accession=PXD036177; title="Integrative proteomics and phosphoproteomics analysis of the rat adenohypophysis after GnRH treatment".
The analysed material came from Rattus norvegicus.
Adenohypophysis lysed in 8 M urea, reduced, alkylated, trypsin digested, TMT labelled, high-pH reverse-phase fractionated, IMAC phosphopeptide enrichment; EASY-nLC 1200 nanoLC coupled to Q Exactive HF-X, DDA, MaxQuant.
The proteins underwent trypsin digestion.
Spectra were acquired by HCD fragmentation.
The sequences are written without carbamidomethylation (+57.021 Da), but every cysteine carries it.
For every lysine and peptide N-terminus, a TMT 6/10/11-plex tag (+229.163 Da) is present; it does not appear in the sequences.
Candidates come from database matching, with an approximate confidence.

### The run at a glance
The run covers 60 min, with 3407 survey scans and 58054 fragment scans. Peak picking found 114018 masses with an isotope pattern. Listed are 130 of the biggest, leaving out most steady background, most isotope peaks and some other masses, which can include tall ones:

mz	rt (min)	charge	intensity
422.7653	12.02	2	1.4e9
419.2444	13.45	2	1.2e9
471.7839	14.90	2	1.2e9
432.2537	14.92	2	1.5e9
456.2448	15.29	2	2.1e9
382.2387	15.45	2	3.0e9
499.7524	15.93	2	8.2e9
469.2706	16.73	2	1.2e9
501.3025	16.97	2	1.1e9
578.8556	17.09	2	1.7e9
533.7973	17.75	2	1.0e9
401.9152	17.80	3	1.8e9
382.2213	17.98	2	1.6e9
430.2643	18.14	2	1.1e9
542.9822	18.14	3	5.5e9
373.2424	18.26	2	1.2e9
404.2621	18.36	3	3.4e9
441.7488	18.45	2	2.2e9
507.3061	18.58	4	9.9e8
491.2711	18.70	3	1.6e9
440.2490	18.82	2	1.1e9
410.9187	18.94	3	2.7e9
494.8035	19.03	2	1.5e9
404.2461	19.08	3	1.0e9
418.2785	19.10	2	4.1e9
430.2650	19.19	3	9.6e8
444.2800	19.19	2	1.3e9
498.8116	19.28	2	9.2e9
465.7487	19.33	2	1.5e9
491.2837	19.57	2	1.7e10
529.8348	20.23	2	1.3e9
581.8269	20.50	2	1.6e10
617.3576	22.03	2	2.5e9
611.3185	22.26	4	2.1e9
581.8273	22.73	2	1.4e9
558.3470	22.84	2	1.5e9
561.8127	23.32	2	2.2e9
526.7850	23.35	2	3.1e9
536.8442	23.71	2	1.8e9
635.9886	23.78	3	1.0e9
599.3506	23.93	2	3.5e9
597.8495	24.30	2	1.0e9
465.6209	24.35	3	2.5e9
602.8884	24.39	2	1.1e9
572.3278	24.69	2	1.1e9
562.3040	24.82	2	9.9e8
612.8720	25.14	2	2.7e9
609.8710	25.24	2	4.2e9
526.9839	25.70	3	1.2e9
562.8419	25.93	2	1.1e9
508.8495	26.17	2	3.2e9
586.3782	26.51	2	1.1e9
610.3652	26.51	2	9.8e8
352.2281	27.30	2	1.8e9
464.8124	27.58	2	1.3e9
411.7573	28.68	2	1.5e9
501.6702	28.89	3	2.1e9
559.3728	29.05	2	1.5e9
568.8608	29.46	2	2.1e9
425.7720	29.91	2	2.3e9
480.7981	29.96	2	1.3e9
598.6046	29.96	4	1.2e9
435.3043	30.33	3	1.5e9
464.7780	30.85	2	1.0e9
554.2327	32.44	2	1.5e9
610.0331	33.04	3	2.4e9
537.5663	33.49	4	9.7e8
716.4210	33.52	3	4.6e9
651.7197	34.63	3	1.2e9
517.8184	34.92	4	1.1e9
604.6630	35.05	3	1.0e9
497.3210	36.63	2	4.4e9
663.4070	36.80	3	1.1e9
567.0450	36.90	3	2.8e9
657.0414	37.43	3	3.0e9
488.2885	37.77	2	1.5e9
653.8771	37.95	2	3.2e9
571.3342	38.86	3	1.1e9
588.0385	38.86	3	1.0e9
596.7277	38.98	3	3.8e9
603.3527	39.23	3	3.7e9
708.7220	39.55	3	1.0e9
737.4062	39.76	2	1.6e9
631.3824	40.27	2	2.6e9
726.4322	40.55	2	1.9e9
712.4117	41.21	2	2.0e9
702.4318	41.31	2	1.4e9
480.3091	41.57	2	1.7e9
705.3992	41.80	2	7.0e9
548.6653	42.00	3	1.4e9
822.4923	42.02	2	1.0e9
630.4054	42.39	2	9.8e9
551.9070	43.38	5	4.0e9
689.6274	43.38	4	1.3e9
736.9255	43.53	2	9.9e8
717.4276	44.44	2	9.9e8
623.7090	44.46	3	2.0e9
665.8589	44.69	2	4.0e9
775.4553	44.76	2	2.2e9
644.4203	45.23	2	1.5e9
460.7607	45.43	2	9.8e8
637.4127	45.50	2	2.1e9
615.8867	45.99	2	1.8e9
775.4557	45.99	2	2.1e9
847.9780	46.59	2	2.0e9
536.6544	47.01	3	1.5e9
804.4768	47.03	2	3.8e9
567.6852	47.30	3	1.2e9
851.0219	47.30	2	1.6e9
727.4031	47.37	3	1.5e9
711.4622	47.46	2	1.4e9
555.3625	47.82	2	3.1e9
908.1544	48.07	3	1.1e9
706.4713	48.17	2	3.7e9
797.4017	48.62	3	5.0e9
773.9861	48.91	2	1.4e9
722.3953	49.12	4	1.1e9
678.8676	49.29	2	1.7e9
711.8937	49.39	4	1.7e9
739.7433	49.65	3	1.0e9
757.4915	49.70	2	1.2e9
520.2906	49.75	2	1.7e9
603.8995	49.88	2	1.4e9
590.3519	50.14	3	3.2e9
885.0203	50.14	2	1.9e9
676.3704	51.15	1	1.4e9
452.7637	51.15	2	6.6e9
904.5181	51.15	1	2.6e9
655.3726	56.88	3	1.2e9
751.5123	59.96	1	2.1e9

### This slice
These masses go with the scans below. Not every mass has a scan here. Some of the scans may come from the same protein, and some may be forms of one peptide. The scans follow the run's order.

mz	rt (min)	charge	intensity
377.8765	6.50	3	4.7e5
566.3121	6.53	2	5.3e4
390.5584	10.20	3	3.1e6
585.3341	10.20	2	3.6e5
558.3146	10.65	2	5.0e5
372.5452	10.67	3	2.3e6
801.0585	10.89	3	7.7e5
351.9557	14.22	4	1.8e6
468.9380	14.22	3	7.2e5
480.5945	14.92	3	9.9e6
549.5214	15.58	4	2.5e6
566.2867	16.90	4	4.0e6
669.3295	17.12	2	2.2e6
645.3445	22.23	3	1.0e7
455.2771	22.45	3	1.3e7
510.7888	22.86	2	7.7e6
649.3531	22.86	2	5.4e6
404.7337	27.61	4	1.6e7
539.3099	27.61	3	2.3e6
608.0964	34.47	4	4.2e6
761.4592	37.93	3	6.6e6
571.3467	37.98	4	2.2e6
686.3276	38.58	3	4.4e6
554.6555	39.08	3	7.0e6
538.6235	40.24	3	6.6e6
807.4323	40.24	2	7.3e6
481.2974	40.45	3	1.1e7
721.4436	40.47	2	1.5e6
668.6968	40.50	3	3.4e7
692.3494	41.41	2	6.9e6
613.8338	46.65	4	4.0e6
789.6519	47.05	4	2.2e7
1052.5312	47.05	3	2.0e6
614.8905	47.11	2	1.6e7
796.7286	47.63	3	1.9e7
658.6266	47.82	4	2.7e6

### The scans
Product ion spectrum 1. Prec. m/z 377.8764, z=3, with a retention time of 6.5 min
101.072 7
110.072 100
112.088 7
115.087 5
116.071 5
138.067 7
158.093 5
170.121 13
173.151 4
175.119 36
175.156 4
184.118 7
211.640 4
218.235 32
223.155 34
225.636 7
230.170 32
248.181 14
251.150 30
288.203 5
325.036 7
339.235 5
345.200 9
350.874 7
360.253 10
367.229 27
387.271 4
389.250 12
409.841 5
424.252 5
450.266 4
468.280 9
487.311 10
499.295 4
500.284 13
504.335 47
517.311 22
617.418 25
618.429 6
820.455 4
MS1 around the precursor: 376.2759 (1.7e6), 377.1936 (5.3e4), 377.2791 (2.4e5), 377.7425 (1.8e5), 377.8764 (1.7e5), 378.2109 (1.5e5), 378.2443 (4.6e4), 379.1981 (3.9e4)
Peptide call: HTM[Oxidation]QTIR
Probability: 0.99
From: Teneurin transmembrane protein 3 (Tenm3, A0ABK0M886)
Peak annotations:
- 175.12: y1
- 288.20: y2
- 389.25: y3
- 517.31: y4
- 367.23: b1
- 184.12: b1²⁺
- 468.28: b2
- 158.09: y1-NH3
- 499.30: y4-H2O
- 500.28: y4-NH3
- 450.27: b2-H2O
- 225.64: b2-H2O²⁺
- 339.24: a1
- 101.07: immonium Q
- 110.07: immonium H
- 112.09: immonium R-NH3
- 230.17: tag ion

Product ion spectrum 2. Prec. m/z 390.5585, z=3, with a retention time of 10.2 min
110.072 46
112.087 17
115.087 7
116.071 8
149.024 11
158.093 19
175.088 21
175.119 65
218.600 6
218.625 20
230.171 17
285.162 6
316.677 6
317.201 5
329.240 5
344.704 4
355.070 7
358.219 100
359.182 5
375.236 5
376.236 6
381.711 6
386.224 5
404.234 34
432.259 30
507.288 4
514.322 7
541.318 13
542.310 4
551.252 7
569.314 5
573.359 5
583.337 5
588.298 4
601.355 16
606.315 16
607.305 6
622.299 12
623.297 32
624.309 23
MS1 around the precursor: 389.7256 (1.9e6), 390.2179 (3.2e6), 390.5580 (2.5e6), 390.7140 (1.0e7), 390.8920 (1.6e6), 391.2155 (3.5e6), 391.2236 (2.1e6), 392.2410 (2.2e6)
Peptide call: VQGSHGLSR
Probability: 0.99
From: Tectonin beta-propeller repeat-containing protein 1 (Tecpr1, Q3ZBA0)
Peak annotations:
- 175.12: y1
- 375.24: y3
- 432.26: y4
- 569.31: y5
- 285.16: y5²⁺
- 329.24: b1
- 514.32: b3
- 601.36: b4
- 158.09: y1-NH3
- 583.34: b4-H2O
- 573.36: a4
- 110.07: immonium H
- 112.09: immonium R-NH3
- 230.17: tag ion

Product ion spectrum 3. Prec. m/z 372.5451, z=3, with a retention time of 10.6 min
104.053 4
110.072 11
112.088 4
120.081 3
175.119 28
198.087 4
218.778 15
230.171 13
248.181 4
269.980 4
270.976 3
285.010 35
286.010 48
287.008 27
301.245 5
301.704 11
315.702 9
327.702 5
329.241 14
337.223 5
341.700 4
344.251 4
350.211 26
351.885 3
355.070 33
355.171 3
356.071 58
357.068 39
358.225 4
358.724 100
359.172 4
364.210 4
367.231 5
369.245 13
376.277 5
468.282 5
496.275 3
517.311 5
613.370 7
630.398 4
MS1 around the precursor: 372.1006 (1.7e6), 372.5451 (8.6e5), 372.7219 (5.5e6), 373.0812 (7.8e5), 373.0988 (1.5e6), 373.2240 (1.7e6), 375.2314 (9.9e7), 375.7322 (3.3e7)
Compared with scan 1, the neutral mass is about 15.99 Da lighter. The peaks in common include that scan's b1, b2, y1 and y4.
Peptide call: HTMQTIR
Probability: 0.90
From: Teneurin transmembrane protein 3 (Tenm3, A0ABK0M886)
Peak annotations:
- 175.12: y1
- 517.31: y4
- 367.23: b1
- 468.28: b2
- 104.05: immonium M
- 110.07: immonium H
- 112.09: immonium R-NH3
- 230.17: tag ion

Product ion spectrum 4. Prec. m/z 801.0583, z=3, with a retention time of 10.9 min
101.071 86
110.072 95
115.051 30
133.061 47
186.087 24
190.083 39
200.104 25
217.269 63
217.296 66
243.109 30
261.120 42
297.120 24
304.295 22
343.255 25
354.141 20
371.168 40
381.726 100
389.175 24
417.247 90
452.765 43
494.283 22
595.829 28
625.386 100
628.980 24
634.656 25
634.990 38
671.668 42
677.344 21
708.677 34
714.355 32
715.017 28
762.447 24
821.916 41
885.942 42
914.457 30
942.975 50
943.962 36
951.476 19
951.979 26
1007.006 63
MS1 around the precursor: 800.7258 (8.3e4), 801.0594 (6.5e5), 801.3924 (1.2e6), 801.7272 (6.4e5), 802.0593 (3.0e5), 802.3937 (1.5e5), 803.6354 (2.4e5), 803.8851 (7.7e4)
Peptide call: unknown

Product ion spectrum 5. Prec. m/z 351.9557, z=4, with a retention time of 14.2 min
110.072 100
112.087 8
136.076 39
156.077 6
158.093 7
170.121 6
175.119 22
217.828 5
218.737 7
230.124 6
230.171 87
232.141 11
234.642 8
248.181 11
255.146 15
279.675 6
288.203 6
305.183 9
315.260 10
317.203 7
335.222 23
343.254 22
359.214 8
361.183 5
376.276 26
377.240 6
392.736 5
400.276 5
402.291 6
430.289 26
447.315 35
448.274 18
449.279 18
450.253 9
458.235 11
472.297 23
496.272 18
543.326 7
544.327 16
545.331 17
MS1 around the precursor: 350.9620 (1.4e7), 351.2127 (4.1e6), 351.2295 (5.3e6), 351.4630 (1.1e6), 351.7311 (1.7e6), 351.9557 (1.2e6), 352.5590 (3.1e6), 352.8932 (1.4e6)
Peptide call: IYDDHRK
Probability: 0.99
From: Teneurin transmembrane protein 3 (Tenm3, A0ABK0M886)
Peak annotations:
- 376.28: y1
- 335.22: y3²⁺
- 392.74: y4²⁺
- 450.25: y5²⁺
- 343.25: b1
- 315.26: a1
- 110.07: immonium H
- 112.09: immonium R-NH3
- 136.08: immonium Y
- 230.17: tag ion

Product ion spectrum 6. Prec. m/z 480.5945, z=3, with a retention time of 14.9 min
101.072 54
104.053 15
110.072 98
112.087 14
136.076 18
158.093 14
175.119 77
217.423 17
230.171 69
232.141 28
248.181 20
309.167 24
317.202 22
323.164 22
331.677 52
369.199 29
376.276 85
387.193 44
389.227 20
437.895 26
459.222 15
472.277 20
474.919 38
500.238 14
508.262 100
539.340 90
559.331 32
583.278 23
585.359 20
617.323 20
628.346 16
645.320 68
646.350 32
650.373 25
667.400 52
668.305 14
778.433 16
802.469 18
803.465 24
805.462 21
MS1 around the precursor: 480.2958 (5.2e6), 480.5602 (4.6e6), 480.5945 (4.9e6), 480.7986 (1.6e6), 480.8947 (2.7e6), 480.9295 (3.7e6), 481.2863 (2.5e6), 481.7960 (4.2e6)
Peptide call: YDHQQYK
Probability: 0.99
From: DNA methyltransferase 1-associated protein 1 (Dmap1, F7FQE3)
Peak annotations:
- 376.28: y1
- 539.34: y2
- 667.40: y3
- 508.26: b2
- 645.32: b3
- 323.16: b3²⁺
- 387.19: b4²⁺
- 650.37: y3-NH3
- 778.43: y4-NH3
- 617.32: a3
- 474.92: precursor-NH3³⁺
- 101.07: immonium Q
- 110.07: immonium H
- 136.08: immonium Y
- 230.17: tag ion

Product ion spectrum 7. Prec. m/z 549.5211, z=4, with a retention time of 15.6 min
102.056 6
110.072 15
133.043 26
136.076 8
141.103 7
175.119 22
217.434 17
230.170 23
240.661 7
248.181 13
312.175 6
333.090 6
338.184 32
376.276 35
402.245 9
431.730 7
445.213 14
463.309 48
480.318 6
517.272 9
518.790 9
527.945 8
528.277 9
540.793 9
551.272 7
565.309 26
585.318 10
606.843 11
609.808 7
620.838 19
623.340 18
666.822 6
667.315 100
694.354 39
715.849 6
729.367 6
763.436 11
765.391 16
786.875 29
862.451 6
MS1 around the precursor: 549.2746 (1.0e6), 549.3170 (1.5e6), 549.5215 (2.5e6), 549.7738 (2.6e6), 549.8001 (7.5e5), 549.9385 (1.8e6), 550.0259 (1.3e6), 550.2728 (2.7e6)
Peptide call: IHSGERPYACGDCSK
Probability: 0.90
From: Zinc finger protein 275 (Zfp275, D3ZRH5)
Peak annotations:
- 376.28: y1
- 463.31: y2
- 623.34: y3
- 312.18: y3²⁺
- 480.32: b2
- 240.66: b2²⁺
- 585.32: b8²⁺
- 620.84: b9²⁺
- 729.37: b11²⁺
- 786.88: b12²⁺
- 333.09: int CGD
- 102.06: immonium E
- 110.07: immonium H
- 133.04: immonium C(cam)
- 136.08: immonium Y
- 230.17: tag ion

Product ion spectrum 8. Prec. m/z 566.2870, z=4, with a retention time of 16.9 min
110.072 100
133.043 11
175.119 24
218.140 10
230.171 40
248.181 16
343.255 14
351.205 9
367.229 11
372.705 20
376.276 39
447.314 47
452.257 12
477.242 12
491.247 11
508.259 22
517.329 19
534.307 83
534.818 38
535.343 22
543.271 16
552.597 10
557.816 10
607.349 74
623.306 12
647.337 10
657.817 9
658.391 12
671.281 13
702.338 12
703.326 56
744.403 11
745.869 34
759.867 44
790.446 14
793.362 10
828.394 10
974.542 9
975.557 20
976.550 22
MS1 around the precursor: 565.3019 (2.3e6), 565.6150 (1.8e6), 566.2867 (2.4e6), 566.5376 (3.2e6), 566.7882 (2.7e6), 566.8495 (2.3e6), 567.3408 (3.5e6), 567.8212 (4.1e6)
Peptide call: TCVGPSREECIHCAK
Probability: 0.99
From: Proprotein convertase subtilisin/kexin type 6 (Pcsk6, Q63415)
Peak annotations:
- 376.28: y1
- 447.31: y2
- 607.35: y3
- 372.71: y4²⁺
- 491.25: b2
- 647.34: b4
- 744.40: b5
- 623.31: b9²⁺
- 703.33: b10²⁺
- 759.87: b11²⁺
- 828.39: b12²⁺
- 552.60: b12³⁺
- 110.07: immonium H
- 133.04: immonium C(cam)
- 230.17: tag ion

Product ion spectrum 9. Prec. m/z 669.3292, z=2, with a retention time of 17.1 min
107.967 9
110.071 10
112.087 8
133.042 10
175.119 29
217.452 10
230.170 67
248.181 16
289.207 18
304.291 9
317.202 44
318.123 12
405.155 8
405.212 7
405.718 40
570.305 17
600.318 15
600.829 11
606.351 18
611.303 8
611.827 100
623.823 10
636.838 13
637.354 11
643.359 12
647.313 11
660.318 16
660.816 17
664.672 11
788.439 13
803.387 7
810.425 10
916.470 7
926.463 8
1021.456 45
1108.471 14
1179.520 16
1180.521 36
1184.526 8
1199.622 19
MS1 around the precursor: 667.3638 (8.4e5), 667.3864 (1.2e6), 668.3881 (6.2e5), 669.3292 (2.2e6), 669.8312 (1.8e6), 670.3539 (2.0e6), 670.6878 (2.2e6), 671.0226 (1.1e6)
Peptide call: SPTQCLSCR
Probability: 0.99
From: Proprotein convertase subtilisin/kexin type 6 (Pcsk6, Q63415)
Peak annotations:
- 175.12: y1
- 1021.46: y8
- 317.20: b1
- 643.36: b4
- 803.39: b5
- 916.47: b6
- 318.12: y2-NH3
- 405.16: y3-NH3
- 289.21: a1
- 660.32: precursor-H2O²⁺
- 660.82: precursor-NH3²⁺
- 112.09: immonium R-NH3
- 133.04: immonium C(cam)
- 230.17: tag ion

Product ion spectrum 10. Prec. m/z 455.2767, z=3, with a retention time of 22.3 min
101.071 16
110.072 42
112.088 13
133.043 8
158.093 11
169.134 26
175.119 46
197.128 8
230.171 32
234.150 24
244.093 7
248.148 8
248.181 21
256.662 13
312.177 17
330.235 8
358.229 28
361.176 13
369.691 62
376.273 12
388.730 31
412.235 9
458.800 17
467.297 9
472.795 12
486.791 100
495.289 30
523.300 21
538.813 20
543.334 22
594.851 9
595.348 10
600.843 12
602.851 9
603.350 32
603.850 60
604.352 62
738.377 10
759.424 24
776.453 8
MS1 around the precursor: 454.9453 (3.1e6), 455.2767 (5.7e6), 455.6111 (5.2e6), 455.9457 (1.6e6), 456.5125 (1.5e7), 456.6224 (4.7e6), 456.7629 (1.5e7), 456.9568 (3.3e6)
Peptide call: EIKSCIR
Probability: 0.25
Competing matches: KLSECLR (0.20); KELSCLR (0.10); anything else (0.45)
Peak annotations (top candidate):
- 175.12: y1
- 458.80: b4²⁺
- 538.81: b5²⁺
- 595.35: b6²⁺
- 158.09: y1-NH3
- 112.09: immonium R-NH3
- 133.04: immonium C(cam)
- 230.17: tag ion

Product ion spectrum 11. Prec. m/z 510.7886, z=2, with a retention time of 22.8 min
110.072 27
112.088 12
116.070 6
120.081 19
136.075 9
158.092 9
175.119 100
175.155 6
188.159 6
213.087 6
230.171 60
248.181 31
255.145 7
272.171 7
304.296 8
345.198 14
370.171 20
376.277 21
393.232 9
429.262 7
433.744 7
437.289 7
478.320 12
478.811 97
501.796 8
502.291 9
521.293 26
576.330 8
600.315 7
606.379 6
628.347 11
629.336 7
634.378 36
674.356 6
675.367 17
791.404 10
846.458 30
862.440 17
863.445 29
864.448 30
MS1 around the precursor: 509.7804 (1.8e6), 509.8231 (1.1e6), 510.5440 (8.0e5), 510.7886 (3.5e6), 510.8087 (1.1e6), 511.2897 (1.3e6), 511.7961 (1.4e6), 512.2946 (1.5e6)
Peptide call: YGALPDR
Probability: 0.95
From: Immunoglobulin-binding protein 1 (Igbp1, O08836)
Peak annotations:
- 175.12: y1
- 628.35: y6
- 393.23: b1
- 521.29: b3
- 634.38: b4
- 846.46: b6
- 158.09: y1-NH3
- 370.17: y3-NH3
- 606.38: a4
- 112.09: immonium R-NH3
- 136.08: immonium Y
- 230.17: tag ion

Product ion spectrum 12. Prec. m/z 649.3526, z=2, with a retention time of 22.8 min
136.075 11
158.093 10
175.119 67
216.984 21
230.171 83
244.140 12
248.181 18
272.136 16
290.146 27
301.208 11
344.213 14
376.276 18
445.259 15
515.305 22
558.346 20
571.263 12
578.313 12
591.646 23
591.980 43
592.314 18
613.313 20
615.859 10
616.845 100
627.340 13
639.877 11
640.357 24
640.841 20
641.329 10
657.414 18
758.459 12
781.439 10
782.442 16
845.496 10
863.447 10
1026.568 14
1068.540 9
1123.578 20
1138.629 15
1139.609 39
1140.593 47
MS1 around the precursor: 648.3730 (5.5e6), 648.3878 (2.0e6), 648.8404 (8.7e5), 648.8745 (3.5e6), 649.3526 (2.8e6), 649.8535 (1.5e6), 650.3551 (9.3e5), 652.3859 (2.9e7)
Peptide call: NTIVTSYN[Deamidated]R
Probability: 0.99
From: Aconitate hydratase, mitochondrial (Aco2, Q9ER34)
Peak annotations:
- 175.12: y1
- 290.15: y2
- 344.21: b1
- 445.26: b2
- 558.35: b3
- 657.41: b4
- 758.46: b5
- 845.50: b6
- 1123.58: b8
- 158.09: y1-NH3
- 272.14: y2-H2O
- 640.84: precursor-NH3²⁺
- 136.08: immonium Y
- 230.17: tag ion

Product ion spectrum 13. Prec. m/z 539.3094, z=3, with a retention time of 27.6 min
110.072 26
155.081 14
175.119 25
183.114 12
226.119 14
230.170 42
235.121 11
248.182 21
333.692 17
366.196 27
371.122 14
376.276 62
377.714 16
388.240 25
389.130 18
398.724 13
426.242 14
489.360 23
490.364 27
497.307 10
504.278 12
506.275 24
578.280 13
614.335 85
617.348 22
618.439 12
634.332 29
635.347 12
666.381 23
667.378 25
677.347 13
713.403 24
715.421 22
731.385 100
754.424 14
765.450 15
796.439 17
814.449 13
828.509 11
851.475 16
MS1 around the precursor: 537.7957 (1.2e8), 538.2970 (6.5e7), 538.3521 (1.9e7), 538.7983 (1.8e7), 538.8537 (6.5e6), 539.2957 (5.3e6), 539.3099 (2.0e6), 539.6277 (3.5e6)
Peptide call: LHGEVPHIEVTR
Probability: 0.90
From: RAB11-binding protein RELCH (Relch, A0A8I5ZRA1)
Peak annotations:
- 175.12: y1
- 504.28: y4
- 754.42: y6
- 377.71: y6²⁺
- 851.48: y7
- 426.24: y7²⁺
- 666.38: b4
- 333.69: b4²⁺
- 765.45: b5
- 110.07: immonium H
- 230.17: tag ion
Looks chimeric with: SAPEVTAPGAPAYR [z=3] - b2 388.24, y4 506.28, b4 614.34, y6 634.33, b5 713.40, y7 731.39, b6 814.45

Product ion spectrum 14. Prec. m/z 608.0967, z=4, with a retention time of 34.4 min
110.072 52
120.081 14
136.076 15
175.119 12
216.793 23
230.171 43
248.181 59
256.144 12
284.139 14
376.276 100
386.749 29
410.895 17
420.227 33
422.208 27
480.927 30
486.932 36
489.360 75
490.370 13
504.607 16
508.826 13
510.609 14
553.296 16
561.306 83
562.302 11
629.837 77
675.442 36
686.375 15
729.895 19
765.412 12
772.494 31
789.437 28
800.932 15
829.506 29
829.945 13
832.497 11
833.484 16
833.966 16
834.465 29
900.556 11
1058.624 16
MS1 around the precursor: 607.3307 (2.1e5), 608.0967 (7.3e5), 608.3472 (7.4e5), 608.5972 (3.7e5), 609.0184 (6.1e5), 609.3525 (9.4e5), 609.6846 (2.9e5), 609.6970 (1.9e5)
Peptide call: GKCTTDHISAAGPWLK
Probability: 0.99
From: Aconitate hydratase, mitochondrial (Aco2, Q9ER34)
Peak annotations:
- 376.28: y1
- 489.36: y2
- 675.44: y3
- 772.49: y4
- 386.75: y4²⁺
- 829.51: y5
- 900.56: y6
- 1058.62: y8
- 561.31: b6²⁺
- 629.84: b7²⁺
- 420.23: b7³⁺
- 686.38: b8²⁺
- 729.90: b9²⁺
- 486.93: b9³⁺
- 765.41: b10²⁺
- 510.61: b10³⁺
- 800.93: b11²⁺
- 553.30: b12³⁺
- 256.14: int PW-CO
- 284.14: int PW
- 110.07: immonium H
- 230.17: tag ion

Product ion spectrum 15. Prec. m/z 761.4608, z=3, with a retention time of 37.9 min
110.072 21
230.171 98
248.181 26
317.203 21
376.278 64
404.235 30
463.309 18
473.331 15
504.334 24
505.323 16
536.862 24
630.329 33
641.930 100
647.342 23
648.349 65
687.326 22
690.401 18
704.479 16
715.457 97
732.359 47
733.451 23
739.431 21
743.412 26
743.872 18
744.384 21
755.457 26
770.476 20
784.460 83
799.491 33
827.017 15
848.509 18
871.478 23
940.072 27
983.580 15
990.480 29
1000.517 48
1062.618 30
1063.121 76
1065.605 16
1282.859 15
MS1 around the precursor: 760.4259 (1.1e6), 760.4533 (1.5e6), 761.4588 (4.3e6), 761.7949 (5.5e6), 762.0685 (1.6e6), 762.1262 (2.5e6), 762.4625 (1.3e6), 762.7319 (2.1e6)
Peptide call: SSPEIQEPIKPLEK
Probability: 0.99
From: RAB11-binding protein RELCH (Relch, A0A8I5ZRA1)
Peak annotations:
- 376.28: y1
- 505.32: y2
- 715.46: y4
- 536.86: y5²⁺
- 1282.86: y7
- 641.93: y7²⁺
- 770.48: y9²⁺
- 827.02: y10²⁺
- 940.07: y12²⁺
- 983.58: y13²⁺
- 317.20: b1
- 404.24: b2
- 630.33: b4
- 743.41: b5
- 871.48: b6
- 1000.52: b7
- 784.46: b10²⁺
- 755.46: precursor-H2O³⁺
- 230.17: tag ion

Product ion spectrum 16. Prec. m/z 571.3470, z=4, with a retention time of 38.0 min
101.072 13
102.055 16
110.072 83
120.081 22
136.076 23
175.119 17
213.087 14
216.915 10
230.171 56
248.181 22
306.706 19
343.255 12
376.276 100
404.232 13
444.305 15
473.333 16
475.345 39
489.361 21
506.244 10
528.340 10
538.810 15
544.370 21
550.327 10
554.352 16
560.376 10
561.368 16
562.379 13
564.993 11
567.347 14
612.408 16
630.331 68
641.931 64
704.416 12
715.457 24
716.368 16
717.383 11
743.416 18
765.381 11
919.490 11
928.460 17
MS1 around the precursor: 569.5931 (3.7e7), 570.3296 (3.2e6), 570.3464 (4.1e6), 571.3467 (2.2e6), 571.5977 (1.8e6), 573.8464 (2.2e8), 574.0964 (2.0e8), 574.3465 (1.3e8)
The same neutral mass as scan 15, at another charge and at about the same time. The peaks in common include that scan's b2, b4, b5, y1, y4 and y7²⁺.
Peptide call: SSPEIQEPIKPLEK
Probability: 0.90
From: RAB11-binding protein RELCH (Relch, A0A8I5ZRA1)
Peak annotations:
- 376.28: y1
- 715.46: y4
- 641.93: y7²⁺
- 404.23: b2
- 630.33: b4
- 743.42: b5
- 101.07: immonium Q
- 102.06: immonium E
- 230.17: tag ion

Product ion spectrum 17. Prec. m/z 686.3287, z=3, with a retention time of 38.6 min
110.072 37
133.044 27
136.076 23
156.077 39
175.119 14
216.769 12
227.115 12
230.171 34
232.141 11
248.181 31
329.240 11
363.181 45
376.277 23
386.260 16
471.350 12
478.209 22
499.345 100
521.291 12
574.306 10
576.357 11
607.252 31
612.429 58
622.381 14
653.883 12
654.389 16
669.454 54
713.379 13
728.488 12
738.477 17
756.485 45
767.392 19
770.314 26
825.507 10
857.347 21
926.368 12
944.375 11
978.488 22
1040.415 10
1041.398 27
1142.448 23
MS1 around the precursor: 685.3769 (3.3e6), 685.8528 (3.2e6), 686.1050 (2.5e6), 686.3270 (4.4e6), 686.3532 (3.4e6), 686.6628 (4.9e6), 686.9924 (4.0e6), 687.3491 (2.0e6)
Peptide call: VGLIGSCT[Dehydrated]NSSYEDMGR
Probability: 0.60
Competing matches: VGLIGS[Dehydrated]CTNSSYEDMGR (0.20); anything else (0.20)
From: Aconitate hydratase, mitochondrial (Aco2, Q9ER34)
Peak annotations (top candidate):
- 175.12: y1
- 232.14: y2
- 363.18: y3
- 478.21: y4
- 607.25: y5
- 770.31: y6
- 857.35: y7
- 944.38: y8
- 329.24: b1
- 386.26: b2
- 499.35: b3
- 612.43: b4
- 669.45: b5
- 756.49: b6
- 926.37: y8-H2O
- 1040.42: y9-H2O
- 1041.40: y9-NH3
- 738.48: b6-H2O
- 471.35: a3
- 728.49: a6
- 133.04: immonium C(cam)
- 136.08: immonium Y
- 230.17: tag ion

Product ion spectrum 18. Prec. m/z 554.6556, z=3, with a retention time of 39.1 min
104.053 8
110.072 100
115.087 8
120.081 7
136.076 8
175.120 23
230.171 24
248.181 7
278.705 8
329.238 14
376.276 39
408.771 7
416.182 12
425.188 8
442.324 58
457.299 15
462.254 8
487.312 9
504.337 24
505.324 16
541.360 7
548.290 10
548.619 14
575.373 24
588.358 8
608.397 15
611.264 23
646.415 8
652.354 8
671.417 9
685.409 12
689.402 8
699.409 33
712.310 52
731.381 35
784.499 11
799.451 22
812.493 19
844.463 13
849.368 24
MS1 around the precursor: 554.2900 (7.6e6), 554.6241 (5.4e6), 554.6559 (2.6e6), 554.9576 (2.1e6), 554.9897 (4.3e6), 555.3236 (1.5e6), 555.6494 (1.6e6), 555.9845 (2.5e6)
Peptide call: DSLEGLATAAQK
Probability: 0.99
From: RNA pseudouridine synthase domain containing 2 (Rpusd2, D4ACD4)
Peak annotations:
- 376.28: y1
- 504.34: y2
- 575.37: y3
- 646.42: y4
- 731.38: b5
- 844.46: b6
- 487.31: y2-NH3
- 230.17: tag ion

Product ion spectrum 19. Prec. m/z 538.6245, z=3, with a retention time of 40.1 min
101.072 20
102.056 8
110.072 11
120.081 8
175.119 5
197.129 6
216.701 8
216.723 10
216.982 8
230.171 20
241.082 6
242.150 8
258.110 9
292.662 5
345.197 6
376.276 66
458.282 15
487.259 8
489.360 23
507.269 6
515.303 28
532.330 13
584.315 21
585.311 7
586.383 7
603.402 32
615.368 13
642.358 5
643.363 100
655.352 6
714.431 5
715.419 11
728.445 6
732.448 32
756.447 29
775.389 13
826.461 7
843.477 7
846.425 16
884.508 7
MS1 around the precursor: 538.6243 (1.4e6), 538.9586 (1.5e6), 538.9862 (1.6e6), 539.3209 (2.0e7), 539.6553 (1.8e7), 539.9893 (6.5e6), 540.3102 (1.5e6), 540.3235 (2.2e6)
Peptide call: LDMGEALAPPSQR
Probability: 0.90
From: Proline-, glutamic acid- and leucine-rich protein 1 (Pelp1, A0A0G2JSQ9)
Peak annotations:
- 175.12: y1
- 487.26: y4
- 584.32: y5
- 292.66: y5²⁺
- 655.35: y6
- 458.28: b2
- 775.39: b5
- 846.43: b6
- 101.07: immonium Q
- 102.06: immonium E
- 230.17: tag ion
Looks chimeric with: DLGQLQENLK [z=3] - y1 376.28, y2 489.36, b3 515.30, y3 603.40, b4 643.36, y4 732.45, b5 756.45, b6 884.51

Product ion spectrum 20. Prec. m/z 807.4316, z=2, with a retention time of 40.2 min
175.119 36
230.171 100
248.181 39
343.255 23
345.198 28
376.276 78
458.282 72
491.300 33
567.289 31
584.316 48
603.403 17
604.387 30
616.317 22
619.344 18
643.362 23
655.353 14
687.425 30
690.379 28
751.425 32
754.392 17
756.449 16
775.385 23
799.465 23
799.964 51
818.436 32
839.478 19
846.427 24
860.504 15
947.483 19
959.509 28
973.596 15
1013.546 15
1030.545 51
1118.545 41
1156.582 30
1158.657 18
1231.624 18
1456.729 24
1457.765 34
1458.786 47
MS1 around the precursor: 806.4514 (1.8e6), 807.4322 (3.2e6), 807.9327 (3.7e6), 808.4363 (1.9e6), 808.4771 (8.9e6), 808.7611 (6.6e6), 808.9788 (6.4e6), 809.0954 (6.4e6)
The same neutral mass as scan 19, at another charge and at about the same time. Recurring here: scan 19's b2, b5, b6, y1, y5 and y6.
Peptide call: LDMGEALAPPSQR
Probability: 0.99
From: Proline-, glutamic acid- and leucine-rich protein 1 (Pelp1, A0A0G2JSQ9)
Peak annotations:
- 175.12: y1
- 584.32: y5
- 655.35: y6
- 839.48: y8
- 1156.58: y11
- 343.26: b1
- 458.28: b2
- 775.39: b5
- 846.43: b6
- 959.51: b7
- 1030.55: b8
- 567.29: y5-NH3
- 230.17: tag ion

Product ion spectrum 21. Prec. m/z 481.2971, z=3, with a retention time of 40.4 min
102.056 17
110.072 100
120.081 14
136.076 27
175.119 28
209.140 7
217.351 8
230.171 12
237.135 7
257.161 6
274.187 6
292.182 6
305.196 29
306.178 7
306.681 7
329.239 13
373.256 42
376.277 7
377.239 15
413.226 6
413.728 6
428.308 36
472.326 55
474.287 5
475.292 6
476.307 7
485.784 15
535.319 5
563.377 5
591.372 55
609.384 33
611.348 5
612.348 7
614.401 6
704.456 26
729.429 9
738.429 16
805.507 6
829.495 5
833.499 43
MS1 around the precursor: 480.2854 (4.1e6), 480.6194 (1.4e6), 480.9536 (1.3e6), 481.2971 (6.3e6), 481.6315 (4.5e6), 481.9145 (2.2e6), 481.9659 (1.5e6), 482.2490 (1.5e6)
Peptide call: VVYLEHVVVR
Probability: 0.99
From: Proprotein convertase subtilisin/kexin type 6 (Pcsk6, Q63415)
Peak annotations:
- 175.12: y1
- 274.19: y2
- 373.26: y3
- 472.33: y4
- 609.38: y5
- 305.20: y5²⁺
- 738.43: y6
- 329.24: b1
- 428.31: b2
- 591.37: b3
- 704.46: b4
- 833.50: b5
- 485.78: b6²⁺
- 535.32: b7²⁺
- 257.16: y2-NH3
- 563.38: a3
- 805.51: a5
- 475.29: precursor-H2O³⁺
- 209.14: int HV-CO
- 237.14: int HV
- 102.06: immonium E
- 110.07: immonium H
- 136.08: immonium Y
- 230.17: tag ion

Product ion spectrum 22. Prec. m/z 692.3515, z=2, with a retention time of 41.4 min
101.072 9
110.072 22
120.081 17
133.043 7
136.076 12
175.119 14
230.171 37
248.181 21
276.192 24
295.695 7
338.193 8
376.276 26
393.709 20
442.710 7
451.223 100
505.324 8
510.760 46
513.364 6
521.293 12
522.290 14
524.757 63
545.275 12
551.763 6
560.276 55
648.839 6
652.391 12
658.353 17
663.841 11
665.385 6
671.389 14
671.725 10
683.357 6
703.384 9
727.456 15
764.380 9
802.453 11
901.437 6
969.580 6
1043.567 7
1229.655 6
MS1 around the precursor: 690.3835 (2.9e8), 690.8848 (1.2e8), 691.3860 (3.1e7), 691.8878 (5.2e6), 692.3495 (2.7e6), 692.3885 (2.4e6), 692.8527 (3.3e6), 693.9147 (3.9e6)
Peptide call: YQHQDFAVF
Probability: 0.95
From: Quinone oxidoreductase-like protein 2 (B0BNC9)
Peak annotations:
- 521.29: b2
- 658.35: b3
- 393.71: b4²⁺
- 901.44: b5
- 451.22: b5²⁺
- 524.76: b6²⁺
- 560.28: b7²⁺
- 442.71: b5-NH3²⁺
- 551.76: b7-NH3²⁺
- 101.07: immonium Q
- 110.07: immonium H
- 120.08: immonium F
- 136.08: immonium Y
- 230.17: tag ion

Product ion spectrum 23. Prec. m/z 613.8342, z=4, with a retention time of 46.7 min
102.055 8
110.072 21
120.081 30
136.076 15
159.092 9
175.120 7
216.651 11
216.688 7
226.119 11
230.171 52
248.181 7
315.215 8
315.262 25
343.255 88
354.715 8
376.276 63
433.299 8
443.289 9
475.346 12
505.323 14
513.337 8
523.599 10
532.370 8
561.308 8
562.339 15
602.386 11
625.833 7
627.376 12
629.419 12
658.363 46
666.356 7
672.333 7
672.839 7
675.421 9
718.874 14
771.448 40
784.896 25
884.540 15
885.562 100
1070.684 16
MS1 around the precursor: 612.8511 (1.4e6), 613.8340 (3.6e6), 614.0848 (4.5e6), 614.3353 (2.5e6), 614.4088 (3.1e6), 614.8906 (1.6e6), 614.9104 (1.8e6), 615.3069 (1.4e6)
Peptide call: VEAELLPQCWEQINHK
Probability: 0.90
From: RAB11-binding protein RELCH (Relch, A0A8I5ZRA1)
Peak annotations:
- 376.28: y1
- 513.34: y2
- 627.38: y3
- 672.33: y8²⁺
- 784.90: y10²⁺
- 523.60: y10³⁺
- 658.36: b4
- 771.45: b5
- 884.54: b6
- 102.06: immonium E
- 110.07: immonium H
- 159.09: immonium W
- 230.17: tag ion
- 672.84: y8²⁺ M+1

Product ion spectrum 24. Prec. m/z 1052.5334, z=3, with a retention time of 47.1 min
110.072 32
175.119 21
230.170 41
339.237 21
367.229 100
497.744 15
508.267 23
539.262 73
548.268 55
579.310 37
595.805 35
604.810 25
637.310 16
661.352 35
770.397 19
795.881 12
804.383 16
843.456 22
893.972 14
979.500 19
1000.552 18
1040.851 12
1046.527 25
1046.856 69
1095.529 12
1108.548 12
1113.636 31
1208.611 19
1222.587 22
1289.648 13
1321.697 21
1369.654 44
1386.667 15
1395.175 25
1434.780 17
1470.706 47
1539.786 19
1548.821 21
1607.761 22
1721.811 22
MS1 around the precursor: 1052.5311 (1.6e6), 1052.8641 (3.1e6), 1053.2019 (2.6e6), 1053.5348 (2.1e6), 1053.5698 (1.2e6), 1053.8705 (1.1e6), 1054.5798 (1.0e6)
Peptide call: HPN[Deamidated]GTQETILLNHTFNETQIEWFR
Probability: 0.98
From: Aconitate hydratase, mitochondrial (Aco2, Q9ER34)
Peak annotations:
- 175.12: y1
- 508.27: y3
- 637.31: y4
- 979.50: y7
- 1108.55: y8
- 1222.59: y9
- 1369.65: y10
- 1470.71: y11
- 1607.76: y12
- 804.38: y12²⁺
- 1721.81: y13
- 1395.18: y23²⁺
- 367.23: b1
- 579.31: b3
- 497.74: b7²⁺
- 1095.53: b8
- 548.27: b8²⁺
- 1208.61: b9
- 604.81: b9²⁺
- 1321.70: b10
- 661.35: b10²⁺
- 1434.78: b11
- 1548.82: b12
- 893.97: b14²⁺
- 1386.67: y23-NH3²⁺
- 539.26: b8-H2O²⁺
- 595.81: b9-H2O²⁺
- 339.24: a1
- 1046.53: precursor-H2O³⁺
- 1046.86: precursor-NH3³⁺
- 110.07: immonium H
- 230.17: tag ion

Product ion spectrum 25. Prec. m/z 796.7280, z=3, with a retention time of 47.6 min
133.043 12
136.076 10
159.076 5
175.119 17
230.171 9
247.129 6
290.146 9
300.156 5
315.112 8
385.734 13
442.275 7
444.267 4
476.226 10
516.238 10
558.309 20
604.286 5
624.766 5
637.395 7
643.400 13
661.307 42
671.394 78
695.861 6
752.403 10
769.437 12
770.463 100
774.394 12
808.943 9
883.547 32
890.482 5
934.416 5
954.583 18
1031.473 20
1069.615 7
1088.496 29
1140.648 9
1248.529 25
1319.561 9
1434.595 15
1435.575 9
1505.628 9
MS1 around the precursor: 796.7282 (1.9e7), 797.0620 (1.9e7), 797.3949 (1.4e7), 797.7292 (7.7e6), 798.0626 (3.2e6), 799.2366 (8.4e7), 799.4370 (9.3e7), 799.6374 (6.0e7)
Peptide call: DVGGIVLAN[Deamidated]ACGPCIGQWDR
Probability: 0.99
From: Aconitate hydratase, mitochondrial (Aco2, Q9ER34)
Peak annotations:
- 175.12: y1
- 290.15: y2
- 476.23: y3
- 604.29: y4
- 661.31: y5
- 774.39: y6
- 934.42: y7
- 1031.47: y8
- 516.24: y8²⁺
- 1088.50: y9
- 1248.53: y10
- 624.77: y10²⁺
- 1319.56: y11
- 1434.60: y12
- 1505.63: y13
- 444.27: b2
- 558.31: b4
- 671.39: b5
- 770.46: b6
- 883.55: b7
- 954.58: b8
- 1069.62: b9
- 1140.65: b10
- 643.40: a5
- 300.16: int LAN[Deamidated]
- 315.11: int CGP
- 133.04: immonium C(cam)
- 230.17: tag ion

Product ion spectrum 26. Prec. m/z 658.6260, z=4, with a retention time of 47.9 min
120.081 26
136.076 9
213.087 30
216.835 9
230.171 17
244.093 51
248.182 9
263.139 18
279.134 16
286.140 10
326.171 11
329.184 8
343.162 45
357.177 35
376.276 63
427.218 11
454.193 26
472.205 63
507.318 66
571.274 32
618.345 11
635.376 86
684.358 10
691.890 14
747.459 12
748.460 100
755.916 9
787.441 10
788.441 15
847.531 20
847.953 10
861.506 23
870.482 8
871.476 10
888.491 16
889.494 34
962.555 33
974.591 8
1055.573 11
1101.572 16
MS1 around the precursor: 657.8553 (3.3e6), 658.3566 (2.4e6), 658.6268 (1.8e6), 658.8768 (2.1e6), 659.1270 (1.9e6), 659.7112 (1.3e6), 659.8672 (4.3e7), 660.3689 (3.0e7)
Peptide call: IIFSGNLFQYQEDNKK
Probability: 0.90
From: Protein Niban 2 (Niban2, B4F7E8)
Peak annotations:
- 376.28: y1
- 691.89: y7²⁺
- 755.92: y8²⁺
- 747.46: b5
- 861.51: b6
- 974.59: b7
- 120.08: immonium F
- 136.08: immonium Y
- 230.17: tag ion

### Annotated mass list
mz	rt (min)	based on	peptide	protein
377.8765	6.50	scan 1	HTM[Oxidation]QTIR	Tenm3
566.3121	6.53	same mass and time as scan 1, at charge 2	HTM[Oxidation]QTIR	Tenm3
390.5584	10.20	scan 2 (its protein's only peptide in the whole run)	VQGSHGLSR	Tecpr1 (rests on one peptide)
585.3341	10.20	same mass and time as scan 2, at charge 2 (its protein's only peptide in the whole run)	VQGSHGLSR	Tecpr1 (rests on one peptide)
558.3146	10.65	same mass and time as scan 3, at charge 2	HTMQTIR	Tenm3
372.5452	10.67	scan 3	HTMQTIR	Tenm3
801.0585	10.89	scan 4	unknown	-
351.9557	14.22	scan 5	IYDDHRK	Tenm3
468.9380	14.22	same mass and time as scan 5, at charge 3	IYDDHRK	Tenm3
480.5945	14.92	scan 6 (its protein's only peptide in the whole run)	YDHQQYK	Dmap1 (rests on one peptide)
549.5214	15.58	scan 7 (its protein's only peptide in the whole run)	IHSGERPYACGDCSK	Zfp275 (rests on one peptide)
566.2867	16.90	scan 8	TCVGPSREECIHCAK	Pcsk6
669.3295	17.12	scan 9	SPTQCLSCR	Pcsk6
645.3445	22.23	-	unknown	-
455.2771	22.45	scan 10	EIKSCIR (only a guess)	-
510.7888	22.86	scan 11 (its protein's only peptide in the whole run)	YGALPDR	Igbp1 (rests on one peptide)
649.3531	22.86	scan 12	NTIVTSYN[Deamidated]R	Aco2
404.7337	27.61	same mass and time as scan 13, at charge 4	LHGEVPHIEVTR	Relch
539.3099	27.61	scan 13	LHGEVPHIEVTR	Relch
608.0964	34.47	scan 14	GKCTTDHISAAGPWLK	Aco2
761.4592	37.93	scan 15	SSPEIQEPIKPLEK	Relch
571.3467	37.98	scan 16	SSPEIQEPIKPLEK	Relch
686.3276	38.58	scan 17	VGLIGSCT[Dehydrated]NSSYEDMGR (site uncertain)	Aco2
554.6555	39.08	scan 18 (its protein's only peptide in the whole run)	DSLEGLATAAQK	Rpusd2 (rests on one peptide)
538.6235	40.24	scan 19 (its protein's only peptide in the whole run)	LDMGEALAPPSQR	Pelp1 (rests on one peptide)
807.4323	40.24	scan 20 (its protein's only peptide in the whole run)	LDMGEALAPPSQR	Pelp1 (rests on one peptide)
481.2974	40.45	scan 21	VVYLEHVVVR	Pcsk6
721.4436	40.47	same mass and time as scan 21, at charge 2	VVYLEHVVVR	Pcsk6
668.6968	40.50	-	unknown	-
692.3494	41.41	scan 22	YQHQDFAVF	Quinone oxidoreductase-like protein 2 (B0BNC9)
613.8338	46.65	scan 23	VEAELLPQCWEQINHK	Relch
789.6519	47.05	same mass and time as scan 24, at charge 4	HPN[Deamidated]GTQETILLNHTFNETQIEWFR	Aco2
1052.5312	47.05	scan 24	HPN[Deamidated]GTQETILLNHTFNETQIEWFR	Aco2
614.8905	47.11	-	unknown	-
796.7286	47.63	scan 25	DVGGIVLAN[Deamidated]ACGPCIGQWDR	Aco2
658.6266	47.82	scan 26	IIFSGNLFQYQEDNKK	Niban2

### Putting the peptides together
- Scans 1, 3 and 5: 2 peptides of Teneurin transmembrane protein 3 (Tenm3, A0ABK0M886). These scans cover residues 1809-1815 and 1921-1927 of its 2720 residues.
- Scans 8, 9 and 21: 3 peptides of Proprotein convertase subtilisin/kexin type 6 (Pcsk6, Q63415). These scans cover residues 517-526, 728-736 and 822-836 of its 937 residues.
- Scans 12, 14, 17, 24 and 25: 5 peptides of Aconitate hydratase, mitochondrial (Aco2, Q9ER34). These scans cover residues 379-395, 438-457, 466-474, 590-605 and 744-767 of its 780 residues.
- Scans 13, 15, 16 and 23: 3 peptides of RAB11-binding protein RELCH (Relch, A0A8I5ZRA1). These scans cover residues 243-256, 607-622 and 785-796 of its 1226 residues.